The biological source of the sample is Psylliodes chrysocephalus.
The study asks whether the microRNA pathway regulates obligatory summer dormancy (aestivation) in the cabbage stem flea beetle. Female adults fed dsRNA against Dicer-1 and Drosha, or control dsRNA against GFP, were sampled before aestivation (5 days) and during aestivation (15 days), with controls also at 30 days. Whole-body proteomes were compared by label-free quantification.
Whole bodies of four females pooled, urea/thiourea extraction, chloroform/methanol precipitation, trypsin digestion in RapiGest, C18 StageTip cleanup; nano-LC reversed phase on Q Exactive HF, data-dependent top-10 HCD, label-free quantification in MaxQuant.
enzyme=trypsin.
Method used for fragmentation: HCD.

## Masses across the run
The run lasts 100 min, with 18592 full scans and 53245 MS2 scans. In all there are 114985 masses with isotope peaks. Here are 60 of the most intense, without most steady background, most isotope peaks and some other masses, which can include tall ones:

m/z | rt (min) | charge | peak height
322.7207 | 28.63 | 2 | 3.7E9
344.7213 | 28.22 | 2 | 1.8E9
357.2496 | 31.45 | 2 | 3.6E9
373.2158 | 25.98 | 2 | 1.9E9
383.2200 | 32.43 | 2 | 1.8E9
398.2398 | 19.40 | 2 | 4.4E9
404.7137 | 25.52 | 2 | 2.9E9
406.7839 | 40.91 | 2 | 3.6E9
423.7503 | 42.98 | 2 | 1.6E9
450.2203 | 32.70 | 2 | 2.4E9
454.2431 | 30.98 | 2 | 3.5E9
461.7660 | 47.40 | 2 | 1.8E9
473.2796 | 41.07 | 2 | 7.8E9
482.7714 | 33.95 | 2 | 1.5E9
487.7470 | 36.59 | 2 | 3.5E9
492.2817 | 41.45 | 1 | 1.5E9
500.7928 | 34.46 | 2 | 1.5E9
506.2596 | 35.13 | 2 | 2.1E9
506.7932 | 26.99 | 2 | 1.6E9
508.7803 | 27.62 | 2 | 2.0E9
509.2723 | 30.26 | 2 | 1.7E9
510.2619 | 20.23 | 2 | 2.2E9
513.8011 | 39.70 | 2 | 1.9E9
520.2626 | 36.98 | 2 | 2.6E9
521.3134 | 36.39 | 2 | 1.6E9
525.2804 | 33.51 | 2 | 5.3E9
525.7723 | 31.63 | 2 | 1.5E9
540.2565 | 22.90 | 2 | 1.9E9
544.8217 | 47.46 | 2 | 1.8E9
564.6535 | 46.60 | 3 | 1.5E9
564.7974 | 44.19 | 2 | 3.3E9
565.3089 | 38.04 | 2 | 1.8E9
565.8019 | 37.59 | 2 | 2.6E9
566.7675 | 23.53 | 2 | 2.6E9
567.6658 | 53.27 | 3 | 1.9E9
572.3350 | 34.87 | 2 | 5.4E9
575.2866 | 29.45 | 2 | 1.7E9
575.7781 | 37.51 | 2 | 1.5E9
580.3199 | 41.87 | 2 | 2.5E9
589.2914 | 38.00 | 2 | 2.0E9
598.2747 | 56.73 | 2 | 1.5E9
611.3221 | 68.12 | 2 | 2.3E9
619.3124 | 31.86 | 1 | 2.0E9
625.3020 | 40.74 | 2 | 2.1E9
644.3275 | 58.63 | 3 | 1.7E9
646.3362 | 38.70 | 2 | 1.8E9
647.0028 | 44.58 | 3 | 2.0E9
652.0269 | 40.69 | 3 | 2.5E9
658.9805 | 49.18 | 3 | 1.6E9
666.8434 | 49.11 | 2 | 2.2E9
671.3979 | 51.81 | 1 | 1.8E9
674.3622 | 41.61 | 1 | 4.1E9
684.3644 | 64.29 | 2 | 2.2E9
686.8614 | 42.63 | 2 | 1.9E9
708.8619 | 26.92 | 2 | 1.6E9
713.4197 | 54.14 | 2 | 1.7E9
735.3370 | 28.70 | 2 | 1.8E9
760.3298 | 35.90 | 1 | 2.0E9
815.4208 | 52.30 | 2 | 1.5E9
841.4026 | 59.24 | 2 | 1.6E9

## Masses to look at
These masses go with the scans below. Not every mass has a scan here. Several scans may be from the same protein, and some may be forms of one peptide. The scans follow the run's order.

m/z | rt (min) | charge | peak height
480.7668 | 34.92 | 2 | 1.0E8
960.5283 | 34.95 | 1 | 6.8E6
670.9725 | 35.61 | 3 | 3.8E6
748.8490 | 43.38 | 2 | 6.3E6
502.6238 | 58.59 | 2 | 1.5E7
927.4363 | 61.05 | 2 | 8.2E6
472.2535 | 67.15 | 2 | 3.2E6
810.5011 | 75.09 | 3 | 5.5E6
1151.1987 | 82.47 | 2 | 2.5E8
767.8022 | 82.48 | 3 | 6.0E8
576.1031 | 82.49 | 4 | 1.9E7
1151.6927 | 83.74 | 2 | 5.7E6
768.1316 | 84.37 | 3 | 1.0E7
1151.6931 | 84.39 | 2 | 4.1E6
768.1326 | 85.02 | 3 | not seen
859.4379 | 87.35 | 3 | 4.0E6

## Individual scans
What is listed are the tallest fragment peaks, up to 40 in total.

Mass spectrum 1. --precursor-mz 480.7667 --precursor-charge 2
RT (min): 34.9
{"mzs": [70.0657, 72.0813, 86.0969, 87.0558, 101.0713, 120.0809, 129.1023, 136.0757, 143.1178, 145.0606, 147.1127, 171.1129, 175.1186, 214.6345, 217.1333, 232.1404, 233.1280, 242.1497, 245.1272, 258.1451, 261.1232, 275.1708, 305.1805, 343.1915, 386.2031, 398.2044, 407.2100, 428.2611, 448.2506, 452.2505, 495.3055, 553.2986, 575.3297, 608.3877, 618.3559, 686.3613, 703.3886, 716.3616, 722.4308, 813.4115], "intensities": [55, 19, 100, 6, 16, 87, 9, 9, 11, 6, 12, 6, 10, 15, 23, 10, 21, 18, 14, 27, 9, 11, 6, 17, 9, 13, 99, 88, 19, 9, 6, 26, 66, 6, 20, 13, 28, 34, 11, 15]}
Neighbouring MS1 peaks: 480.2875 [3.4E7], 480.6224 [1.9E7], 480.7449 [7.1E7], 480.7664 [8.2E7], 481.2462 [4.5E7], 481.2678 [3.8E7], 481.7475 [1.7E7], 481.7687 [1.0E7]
Assignment: SGLQFPVGR
Estimated confidence: 99%
Source protein: a variant or close relative of Histone H2A (PSYICH_LOCUS8103, A0A9P0CZ01)
Interpreted peaks: 86.0969 imm(L/I), 428.2611 y4, 120.0809 imm(F), 575.3297 y5, 70.0657 imm(P), 703.3886 y6, 258.1451 b3, 217.1333 FP-CO internal, 72.0813 imm(V), 242.1497 LQ internal, 101.0713 imm(Q), 214.6345 y4(2+), 245.1272 FP internal, 686.3613 y6-NH3, 143.1178 GL-CO internal, 175.1186 y1, 232.1404 y2, 386.2031 b4, 145.0606 b2, 171.1129 GL internal

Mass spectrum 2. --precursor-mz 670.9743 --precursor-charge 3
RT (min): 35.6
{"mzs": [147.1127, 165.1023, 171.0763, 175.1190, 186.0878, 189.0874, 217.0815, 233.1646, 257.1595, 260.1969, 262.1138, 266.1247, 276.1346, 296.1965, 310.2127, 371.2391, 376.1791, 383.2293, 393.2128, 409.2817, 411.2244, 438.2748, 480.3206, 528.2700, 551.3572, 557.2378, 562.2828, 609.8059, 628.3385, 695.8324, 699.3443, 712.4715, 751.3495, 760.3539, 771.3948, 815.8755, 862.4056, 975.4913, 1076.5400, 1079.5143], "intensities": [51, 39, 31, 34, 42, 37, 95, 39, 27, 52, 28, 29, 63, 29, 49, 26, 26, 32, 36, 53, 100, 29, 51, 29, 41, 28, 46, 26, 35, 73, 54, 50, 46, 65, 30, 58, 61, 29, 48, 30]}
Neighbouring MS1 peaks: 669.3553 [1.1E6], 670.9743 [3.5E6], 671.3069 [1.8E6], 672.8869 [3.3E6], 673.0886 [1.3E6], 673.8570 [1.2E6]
Assignment: TDFQEGDAATLYHSVNDK
Estimated confidence: 99%
Source protein: Persulfide dioxygenase ETHE1, mitochondrial (PSYICH_LOCUS4897, A0A9P0CHT2)
Interpreted peaks: 217.0815 b2, 695.8324 y13(2+), 760.3539 y14(2+), 276.1346 FQ internal, 862.4056 y7, 815.8755 y15-NH3(2+), 699.3443 y6, 147.1127 y1, 1076.5400 y9, 751.3495 y14-H2O(2+), 562.2828 y5, 189.0874 a2, 975.4913 y8, 609.8059 y11(2+), 376.1791 y3

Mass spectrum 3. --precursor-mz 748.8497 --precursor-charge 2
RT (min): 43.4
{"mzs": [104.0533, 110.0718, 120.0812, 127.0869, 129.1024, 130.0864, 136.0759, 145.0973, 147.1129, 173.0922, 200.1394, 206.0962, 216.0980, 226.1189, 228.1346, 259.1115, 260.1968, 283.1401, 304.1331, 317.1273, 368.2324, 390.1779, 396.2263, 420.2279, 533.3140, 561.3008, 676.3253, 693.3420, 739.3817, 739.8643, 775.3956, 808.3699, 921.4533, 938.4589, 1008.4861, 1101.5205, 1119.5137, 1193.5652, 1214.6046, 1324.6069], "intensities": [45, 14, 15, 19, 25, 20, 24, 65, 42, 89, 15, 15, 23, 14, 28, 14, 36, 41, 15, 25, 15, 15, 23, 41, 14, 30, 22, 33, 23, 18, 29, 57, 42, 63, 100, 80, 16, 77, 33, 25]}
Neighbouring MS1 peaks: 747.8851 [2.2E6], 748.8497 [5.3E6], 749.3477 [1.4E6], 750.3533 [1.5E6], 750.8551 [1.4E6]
Assignment: TAMGQSLDC[Carbamidomethyl]LC[Carbamidomethyl]LK
Estimated confidence: 99%
Source protein: Farnesyl pyrophosphate synthase (PSYICH_LOCUS1910, A0A9P0G788)
Interpreted peaks: 1008.4861 y8, 173.0922 b2, 1193.5652 y10, 145.0973 a2, 808.3699 y6, 104.0533 imm(M), 921.4533 y7, 147.1129 y1, 420.2279 y3, 260.1968 y2, 693.3420 y5, 129.1024 y1-H2O, 1324.6069 y11, 317.1273 MGQ internal, 216.0980 QS internal, 130.0864 y1-NH3, 1119.5137 y9-NH3, 304.1331 b3, 533.3140 y4
Likely co-fragmented peptide: GPQLYYVDSEGLR [z=2] - 283.1401 b3, 396.2263 b4, 561.3008 y5, 676.3253 y6, 775.3956 y7, 938.4589 y8, 1101.5205 y9, 1214.6046 y10

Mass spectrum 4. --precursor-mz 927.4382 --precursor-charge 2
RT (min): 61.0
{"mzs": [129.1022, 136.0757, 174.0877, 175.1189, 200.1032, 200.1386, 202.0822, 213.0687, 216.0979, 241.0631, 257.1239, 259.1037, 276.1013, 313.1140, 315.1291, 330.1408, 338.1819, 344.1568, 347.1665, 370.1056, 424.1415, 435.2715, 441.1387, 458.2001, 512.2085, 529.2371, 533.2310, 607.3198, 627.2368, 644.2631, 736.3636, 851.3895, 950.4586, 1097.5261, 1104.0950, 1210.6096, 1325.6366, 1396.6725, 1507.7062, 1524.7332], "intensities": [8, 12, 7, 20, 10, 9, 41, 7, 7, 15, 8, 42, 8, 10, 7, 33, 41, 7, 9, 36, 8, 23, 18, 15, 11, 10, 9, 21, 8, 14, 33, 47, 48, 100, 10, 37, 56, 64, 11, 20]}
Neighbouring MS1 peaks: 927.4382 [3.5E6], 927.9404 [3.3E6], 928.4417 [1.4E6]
Assignment: NSGAQADIFVDEGDFIR
Estimated confidence: 99%
Source protein: Persulfide dioxygenase ETHE1, mitochondrial (PSYICH_LOCUS4897, A0A9P0CHT2)
Interpreted peaks: 1097.5261 y9, 1396.6725 y12, 1325.6366 y11, 950.4586 y8, 851.3895 y7, 259.1037 b3, 202.0822 b2, 1210.6096 y10, 330.1408 b4, 736.3636 y6, 435.2715 y3, 607.3198 y5, 175.1189 y1, 1524.7332 y13, 458.2001 b5, 644.2631 b7, 1507.7062 y13-NH3, 512.2085 b6-NH3, 313.1140 b4-NH3, 200.1032 AQ internal, 529.2371 b6, 627.2368 b7-NH3, 257.1239 GAQ internal, 174.0877 a2, 315.1291 QAD internal, 216.0979 SGA internal, 344.1568 SGAQ internal

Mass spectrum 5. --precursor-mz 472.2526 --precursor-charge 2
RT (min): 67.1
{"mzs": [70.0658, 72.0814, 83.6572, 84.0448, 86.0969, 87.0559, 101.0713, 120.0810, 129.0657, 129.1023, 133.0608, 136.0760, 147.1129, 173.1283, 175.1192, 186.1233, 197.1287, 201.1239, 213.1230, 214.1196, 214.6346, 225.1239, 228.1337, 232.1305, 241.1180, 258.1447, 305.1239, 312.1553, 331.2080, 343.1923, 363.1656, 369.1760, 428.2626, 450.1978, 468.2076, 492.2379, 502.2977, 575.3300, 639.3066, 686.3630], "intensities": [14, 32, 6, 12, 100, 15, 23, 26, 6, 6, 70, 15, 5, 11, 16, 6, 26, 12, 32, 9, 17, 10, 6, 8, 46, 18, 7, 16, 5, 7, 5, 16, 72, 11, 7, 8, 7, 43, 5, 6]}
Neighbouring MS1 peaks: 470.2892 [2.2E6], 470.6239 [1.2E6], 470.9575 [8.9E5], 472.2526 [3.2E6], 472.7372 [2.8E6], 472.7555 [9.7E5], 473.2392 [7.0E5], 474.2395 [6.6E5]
Compared with scan 1, the neutral mass is about 17.03 Da lighter. The peaks in common include that scan's b3, y1, y4, y4(2+) and y5. Moved by the same mass: that scan's b4 to 369.1760, y6 to 686.3630.
Assignment: SGLQ[Ammonia-loss]FPVGR
Estimated confidence: 70%
Source protein: a variant or close relative of Histone H2A (PSYICH_LOCUS8103, A0A9P0CZ01), if the peptide is right
Interpreted peaks: 86.0969 imm(L/I), 428.2626 y4, 575.3300 y5, 72.0814 imm(V), 120.0810 imm(F), 197.1287 PV internal, 258.1447 b3, 214.6346 y4(2+), 175.1192 y1, 369.1760 b4, 70.0658 imm(P), 225.1239 LQ[Ammonia-loss] internal, 686.3630 y6, 331.2080 y3

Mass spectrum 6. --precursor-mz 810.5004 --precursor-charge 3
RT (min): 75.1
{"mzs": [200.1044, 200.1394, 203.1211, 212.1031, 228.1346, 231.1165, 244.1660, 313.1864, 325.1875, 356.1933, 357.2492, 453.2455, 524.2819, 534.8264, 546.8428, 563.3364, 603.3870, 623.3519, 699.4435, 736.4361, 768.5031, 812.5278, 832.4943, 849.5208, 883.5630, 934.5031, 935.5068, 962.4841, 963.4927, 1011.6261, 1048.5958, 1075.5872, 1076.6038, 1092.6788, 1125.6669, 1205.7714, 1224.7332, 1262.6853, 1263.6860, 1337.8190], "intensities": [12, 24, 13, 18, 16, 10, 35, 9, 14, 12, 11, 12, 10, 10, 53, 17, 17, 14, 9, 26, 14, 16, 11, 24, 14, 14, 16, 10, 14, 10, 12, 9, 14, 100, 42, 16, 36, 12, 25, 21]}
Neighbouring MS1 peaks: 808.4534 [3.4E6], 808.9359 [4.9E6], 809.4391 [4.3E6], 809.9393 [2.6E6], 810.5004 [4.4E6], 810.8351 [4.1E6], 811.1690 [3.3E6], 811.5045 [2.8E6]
Assignment: KLLSGVTIAQGGVLPNIQAVLLPK
Estimated confidence: 90%
Source protein: Histone H2A (PSYICH_LOCUS8103, A0A9P0CZ01)
Interpreted peaks: 1092.6788 y10, 546.8428 y10(2+), 1125.6669 b12, 1224.7332 b13, 244.1660 y2, 200.1394 NI-CO internal, 1337.8190 b14, 212.1031 PN internal, 563.3364 b12(2+), 603.3870 y11(2+), 812.5278 b8, 1205.7714 y11, 228.1346 NI internal, 325.1875 LPN internal, 768.5031 y7, 883.5630 b9, 623.3519 PNIQAV internal, 200.1044 AQ internal, 453.2455 PNIQ internal, 356.1933 NIQ internal, 357.2492 y3, 534.8264 b11(2+), 524.2819 PNIQA internal, 1011.6261 b10, 699.4435 b7, 313.1864 IAQ internal

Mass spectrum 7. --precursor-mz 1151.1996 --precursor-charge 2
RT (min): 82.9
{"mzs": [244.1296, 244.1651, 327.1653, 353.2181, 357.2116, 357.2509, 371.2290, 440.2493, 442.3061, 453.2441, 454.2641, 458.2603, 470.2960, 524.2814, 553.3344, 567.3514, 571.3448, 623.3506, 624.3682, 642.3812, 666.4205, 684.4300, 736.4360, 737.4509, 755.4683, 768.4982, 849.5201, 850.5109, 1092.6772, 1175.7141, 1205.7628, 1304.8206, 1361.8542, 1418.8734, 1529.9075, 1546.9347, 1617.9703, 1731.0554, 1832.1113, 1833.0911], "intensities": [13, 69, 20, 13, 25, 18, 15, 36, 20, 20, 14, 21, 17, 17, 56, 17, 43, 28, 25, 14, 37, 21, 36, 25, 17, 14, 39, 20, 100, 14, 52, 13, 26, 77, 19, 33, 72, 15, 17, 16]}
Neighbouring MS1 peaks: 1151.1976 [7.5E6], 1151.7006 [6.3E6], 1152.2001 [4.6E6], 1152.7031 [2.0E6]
Compared with scan 6, the neutral mass is about 128.09 Da lighter. The peaks in common include that scan's y2, y3, y7, y10 and y11. Shifted by that mass: scan 6's b7 to 571.3448 (b6 here), b8 to 684.4300 (b7 here), b9 to 755.4683 (b8 here).
Assignment: LLSGVTIAQGGVLPNIQAVLLPK
Estimated confidence: 99%
Source protein: Histone H2A (PSYICH_LOCUS8103, A0A9P0CZ01)
Interpreted peaks: 1092.6772 y10, 1418.8734 y14, 1617.9703 y16, 244.1651 y2, 553.3344 b6-H2O, 1205.7628 y11, 571.3448 b6, 666.4205 b7-H2O, 1546.9347 y15, 623.3506 PNIQAV internal, 1361.8542 y13, 737.4509 b8-H2O, 357.2116 LSGV internal, 684.4300 b7, 442.3061 a5, 453.2441 PNIQ internal, 1529.9075 y15-NH3, 357.2509 y3, 524.2814 PNIQA internal, 1832.1113 y18, 470.2960 b5, 755.4683 b8, 371.2290 b4, 1731.0554 y17, 768.4982 y7, 1304.8206 y12, 353.2181 b4-H2O, 244.1296 SGV internal

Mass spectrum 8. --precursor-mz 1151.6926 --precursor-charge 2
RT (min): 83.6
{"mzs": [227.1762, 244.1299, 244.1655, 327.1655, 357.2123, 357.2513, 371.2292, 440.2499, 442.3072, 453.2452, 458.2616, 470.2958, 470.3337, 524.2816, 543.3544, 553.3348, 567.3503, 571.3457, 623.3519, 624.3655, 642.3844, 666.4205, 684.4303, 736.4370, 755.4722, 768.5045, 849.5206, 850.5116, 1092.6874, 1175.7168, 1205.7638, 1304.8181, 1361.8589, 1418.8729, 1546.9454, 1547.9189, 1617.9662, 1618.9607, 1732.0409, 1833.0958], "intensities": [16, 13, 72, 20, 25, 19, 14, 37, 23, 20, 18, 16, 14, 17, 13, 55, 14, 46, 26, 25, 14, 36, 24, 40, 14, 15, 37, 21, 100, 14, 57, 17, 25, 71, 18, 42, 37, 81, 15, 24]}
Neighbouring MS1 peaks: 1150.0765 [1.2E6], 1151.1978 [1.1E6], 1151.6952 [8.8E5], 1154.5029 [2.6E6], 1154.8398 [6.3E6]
Against scan 7, the neutral mass is about 0.99 Da heavier. The peaks in common include scan 7's y2, y3, y7, y10, y11, y12, y13 and y14. Shifted by that mass: scan 7's y15 to 1547.9189, y16 to 1618.9607, y17 to 1732.0409, y18 to 1833.0958.
Assignment: LLSGVTIAQ[Deamidated]GGVLPNIQAVLLPK
Estimated confidence: 99%
Source protein: Histone H2A (PSYICH_LOCUS8103, A0A9P0CZ01)
Interpreted peaks: 1092.6874 y10, 1618.9607 y16, 244.1655 y2, 1418.8729 y14, 1205.7638 y11, 553.3348 b6-H2O, 571.3457 b6, 1547.9189 y15, 666.4205 b7-H2O, 623.3519 PNIQAV internal, 357.2123 LSGV internal, 1361.8589 y13, 684.4303 b7, 1833.0958 y18, 453.2452 PNIQ internal, 357.2513 y3, 524.2816 PNIQA internal, 1304.8181 y12, 470.2958 b5, 227.1762 b2, 768.5045 y7, 1732.0409 y17, 755.4722 b8, 371.2292 b4, 470.3337 y4, 543.3544 a6, 244.1299 SGV internal

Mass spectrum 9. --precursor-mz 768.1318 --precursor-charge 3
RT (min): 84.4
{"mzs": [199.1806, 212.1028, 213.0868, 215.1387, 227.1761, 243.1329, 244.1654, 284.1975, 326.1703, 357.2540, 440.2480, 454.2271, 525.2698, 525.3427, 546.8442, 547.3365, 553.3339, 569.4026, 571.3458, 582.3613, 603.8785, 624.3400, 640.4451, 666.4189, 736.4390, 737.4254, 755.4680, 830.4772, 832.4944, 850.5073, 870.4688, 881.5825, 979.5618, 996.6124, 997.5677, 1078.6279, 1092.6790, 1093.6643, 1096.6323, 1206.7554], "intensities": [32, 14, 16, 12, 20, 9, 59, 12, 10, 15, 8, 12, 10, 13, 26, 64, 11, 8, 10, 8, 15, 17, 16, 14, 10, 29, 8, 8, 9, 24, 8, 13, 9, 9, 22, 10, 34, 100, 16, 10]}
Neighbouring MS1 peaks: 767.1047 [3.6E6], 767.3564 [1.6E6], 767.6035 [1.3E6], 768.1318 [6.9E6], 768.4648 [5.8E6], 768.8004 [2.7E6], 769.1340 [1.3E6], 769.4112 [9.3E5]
The same neutral mass as scan 8, at another charge. A modification may sit on another residue here, which would move the fragments between the two sites. Recurring here: that scan's b2, b6, b8, y2 and y3.
Assignment: LLSGVTIAQGGVLPN[Deamidated]IQAVLLPK
Estimated confidence: 98%
Source protein: Histone H2A (PSYICH_LOCUS8103, A0A9P0CZ01)
Interpreted peaks: 1093.6643 y10, 547.3365 y10(2+), 244.1654 y2, 199.1806 a2, 997.5677 b11, 227.1761 b2, 624.3400 PN[Deamidated]IQAV internal, 1096.6323 b12, 640.4451 y6, 213.0868 PN[Deamidated] internal, 603.8785 y11(2+), 357.2540 y3, 666.4189 b7-H2O, 881.5825 y8, 284.1975 AVL internal, 454.2271 PN[Deamidated]IQ internal, 215.1387 TI internal, 553.3339 b6-H2O, 1078.6279 b12-H2O, 1206.7554 y11, 571.3458 b6, 525.2698 PN[Deamidated]IQA internal, 326.1703 LPN[Deamidated] internal, 979.5618 b11-H2O, 996.6124 y9, 569.4026 y5, 755.4680 b8

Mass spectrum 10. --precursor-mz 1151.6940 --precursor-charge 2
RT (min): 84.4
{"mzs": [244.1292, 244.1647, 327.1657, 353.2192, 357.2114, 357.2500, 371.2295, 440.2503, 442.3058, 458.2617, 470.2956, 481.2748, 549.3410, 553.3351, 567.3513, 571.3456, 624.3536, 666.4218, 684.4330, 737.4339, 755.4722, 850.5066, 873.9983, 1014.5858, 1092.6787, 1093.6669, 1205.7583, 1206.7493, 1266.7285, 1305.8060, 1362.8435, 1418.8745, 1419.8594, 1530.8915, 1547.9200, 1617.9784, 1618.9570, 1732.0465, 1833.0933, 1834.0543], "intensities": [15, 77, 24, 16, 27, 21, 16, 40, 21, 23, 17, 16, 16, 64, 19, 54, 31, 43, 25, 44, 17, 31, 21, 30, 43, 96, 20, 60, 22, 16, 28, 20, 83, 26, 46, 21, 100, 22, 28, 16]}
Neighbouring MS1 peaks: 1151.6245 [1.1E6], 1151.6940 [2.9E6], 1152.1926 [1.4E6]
Same neutral mass as scan 9, at another charge and at about the same time. The peaks in common include scan 9's b6, b8, y2, y3, y10 and y11.
Assignment: LLSGVTIAQGGVLPN[Deamidated]IQAVLLPK
Estimated confidence: 55%
Runners-up: LLSGVTIAQGGVLPNIQ[Deamidated]AVLLPK - 35%
The fragments leave the site open.
Source protein: Histone H2A (PSYICH_LOCUS8103, A0A9P0CZ01)
Interpreted peaks for the first candidate: 1618.9570 y16, 1093.6669 y10, 1419.8594 y14, 244.1647 y2, 553.3351 b6-H2O, 1206.7493 y11, 571.3456 b6, 1547.9200 y15, 666.4218 b7-H2O, 1362.8435 y13, 1833.0933 y18, 357.2114 LSGV internal, 1530.8915 y15-NH3, 684.4330 b7, 1732.0465 y17, 357.2500 y3, 442.3058 a5, 755.4722 b8, 470.2956 b5, 353.2192 b4-H2O, 1305.8060 y12, 371.2295 b4, 244.1292 SGV internal

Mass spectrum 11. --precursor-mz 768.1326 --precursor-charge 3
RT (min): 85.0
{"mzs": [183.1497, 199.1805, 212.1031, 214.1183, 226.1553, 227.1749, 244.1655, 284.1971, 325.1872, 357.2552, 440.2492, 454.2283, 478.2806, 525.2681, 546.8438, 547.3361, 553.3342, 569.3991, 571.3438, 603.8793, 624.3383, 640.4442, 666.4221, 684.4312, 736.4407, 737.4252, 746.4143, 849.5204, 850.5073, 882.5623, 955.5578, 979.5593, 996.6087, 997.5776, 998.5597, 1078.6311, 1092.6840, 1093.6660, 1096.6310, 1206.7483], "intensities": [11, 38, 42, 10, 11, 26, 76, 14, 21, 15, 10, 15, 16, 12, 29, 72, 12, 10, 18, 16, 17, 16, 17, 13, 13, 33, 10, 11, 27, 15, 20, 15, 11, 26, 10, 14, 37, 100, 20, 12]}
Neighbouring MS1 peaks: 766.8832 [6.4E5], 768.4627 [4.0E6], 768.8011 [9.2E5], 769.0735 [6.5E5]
Same precursor as scan 9. A modification may sit on another residue here, which would move the fragments between the two sites. Shared peaks include scan 9's y3, y5, y6, y9, y10, y10(2+), y11 and y11(2+).
Assignment: LLSGVTIAQGGVLPNIQ[Deamidated]AVLLPK
Estimated confidence: 80%
Runners-up: LLSGVTIAQGGVLPN[Deamidated]IQAVLLPK - 15%
The fragments leave the site open.
Source protein: Histone H2A (PSYICH_LOCUS8103, A0A9P0CZ01)
Interpreted peaks for the first candidate: 1093.6660 y10, 244.1655 y2, 547.3361 y10(2+), 212.1031 PN internal, 199.1805 a2, 227.1749 b2, 997.5776 b11, 325.1872 LPN internal, 1096.6310 b12, 571.3438 b6, 624.3383 PNIQ[Deamidated]AV internal, 666.4221 b7-H2O, 640.4442 y6, 603.8793 y11(2+), 882.5623 y8, 979.5593 b11-H2O, 454.2283 PNIQ[Deamidated] internal, 357.2552 y3, 1078.6311 b12-H2O, 284.1971 AVL internal, 684.4312 b7, 553.3342 b6-H2O, 1206.7483 y11, 525.2681 PNIQ[Deamidated]A internal, 996.6087 y9, 226.1553 y2-H2O, 214.1183 GGV internal, 569.3991 y5

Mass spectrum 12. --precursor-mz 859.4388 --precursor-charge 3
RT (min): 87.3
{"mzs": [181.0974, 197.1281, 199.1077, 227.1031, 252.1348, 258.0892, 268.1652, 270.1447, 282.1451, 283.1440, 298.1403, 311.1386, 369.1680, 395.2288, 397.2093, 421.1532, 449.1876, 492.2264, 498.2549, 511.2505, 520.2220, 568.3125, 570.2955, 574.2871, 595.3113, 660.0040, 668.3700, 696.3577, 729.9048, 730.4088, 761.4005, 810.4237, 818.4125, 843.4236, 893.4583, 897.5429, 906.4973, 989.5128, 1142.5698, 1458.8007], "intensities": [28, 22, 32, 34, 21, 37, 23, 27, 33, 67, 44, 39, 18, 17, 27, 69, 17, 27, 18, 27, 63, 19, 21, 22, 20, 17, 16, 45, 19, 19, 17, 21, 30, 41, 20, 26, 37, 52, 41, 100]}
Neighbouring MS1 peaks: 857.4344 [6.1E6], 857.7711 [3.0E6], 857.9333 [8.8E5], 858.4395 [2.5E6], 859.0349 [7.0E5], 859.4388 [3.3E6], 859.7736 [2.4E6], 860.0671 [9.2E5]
Assignment: YFSSLPC[Carbamidomethyl]YVPILELFHDVTFK as its M+1 isotope
Estimated confidence: 90%
Source protein: Farnesyl pyrophosphate synthase (PSYICH_LOCUS1910, A0A9P0G788)
Interpreted peaks: 1458.8007 y12, 421.1532 PC[Carbamidomethyl]Y internal, 283.1440 a2, 520.2220 PC[Carbamidomethyl]YV internal, 989.5128 y16(2+), 311.1386 b2, 893.4583 y7, 730.4088 y12(2+) isotope, 729.9048 y12(2+), 395.2288 y3

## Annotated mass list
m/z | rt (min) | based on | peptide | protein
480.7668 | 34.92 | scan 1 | SGLQFPVGR | a variant or close relative of Histone H2A (A0A9P0CZ01)
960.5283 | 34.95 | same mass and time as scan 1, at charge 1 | SGLQFPVGR | a variant or close relative of Histone H2A (A0A9P0CZ01)
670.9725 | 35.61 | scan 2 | TDFQEGDAATLYHSVNDK | Persulfide dioxygenase ETHE1, mitochondrial (A0A9P0CHT2)
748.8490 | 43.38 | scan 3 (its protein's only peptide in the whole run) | TAMGQSLDC[Carbamidomethyl]LC[Carbamidomethyl]LK | Farnesyl pyrophosphate synthase (A0A9P0G788) (rests on one peptide)
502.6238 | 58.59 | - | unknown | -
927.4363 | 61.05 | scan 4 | NSGAQADIFVDEGDFIR | Persulfide dioxygenase ETHE1, mitochondrial (A0A9P0CHT2)
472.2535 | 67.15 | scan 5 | SGLQ[Ammonia-loss]FPVGR (uncertain) | a variant or close relative of Histone H2A (A0A9P0CZ01), if the peptide is right
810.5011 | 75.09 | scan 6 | KLLSGVTIAQGGVLPNIQAVLLPK | Histone H2A (A0A9P0CZ01)
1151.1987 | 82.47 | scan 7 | LLSGVTIAQGGVLPNIQAVLLPK | Histone H2A (A0A9P0CZ01)
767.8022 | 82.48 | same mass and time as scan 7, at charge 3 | LLSGVTIAQGGVLPNIQAVLLPK | Histone H2A (A0A9P0CZ01)
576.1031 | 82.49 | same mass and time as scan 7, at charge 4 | LLSGVTIAQGGVLPNIQAVLLPK | Histone H2A (A0A9P0CZ01)
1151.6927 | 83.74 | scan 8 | LLSGVTIAQ[Deamidated]GGVLPNIQAVLLPK | Histone H2A (A0A9P0CZ01)
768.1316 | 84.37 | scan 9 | LLSGVTIAQGGVLPN[Deamidated]IQAVLLPK | Histone H2A (A0A9P0CZ01)
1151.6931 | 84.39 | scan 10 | LLSGVTIAQGGVLPN[Deamidated]IQAVLLPK (site uncertain) | Histone H2A (A0A9P0CZ01)
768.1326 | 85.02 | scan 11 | LLSGVTIAQGGVLPNIQ[Deamidated]AVLLPK (site uncertain) | Histone H2A (A0A9P0CZ01)
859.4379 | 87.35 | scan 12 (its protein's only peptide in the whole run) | YFSSLPC[Carbamidomethyl]YVPILELFHDVTFK as its M+1 isotope | Farnesyl pyrophosphate synthase (A0A9P0G788) (rests on one peptide)

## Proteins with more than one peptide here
- Scans 1, 6, 7, 8, 9, 10 and 11: 3 peptides of Histone H2A (PSYICH_LOCUS8103, A0A9P0CZ01) or of its close relatives. Scan 5 may belong here too.
- Scans 2 and 4: 2 peptides of Persulfide dioxygenase ETHE1, mitochondrial (PSYICH_LOCUS4897, A0A9P0CHT2). These scans cover residues 113-129 and 172-189 of its 281 residues.
- Scans 3 and 12: 2 peptides of Farnesyl pyrophosphate synthase (PSYICH_LOCUS1910, A0A9P0G788). These scans cover residues 226-259 of its 433 residues.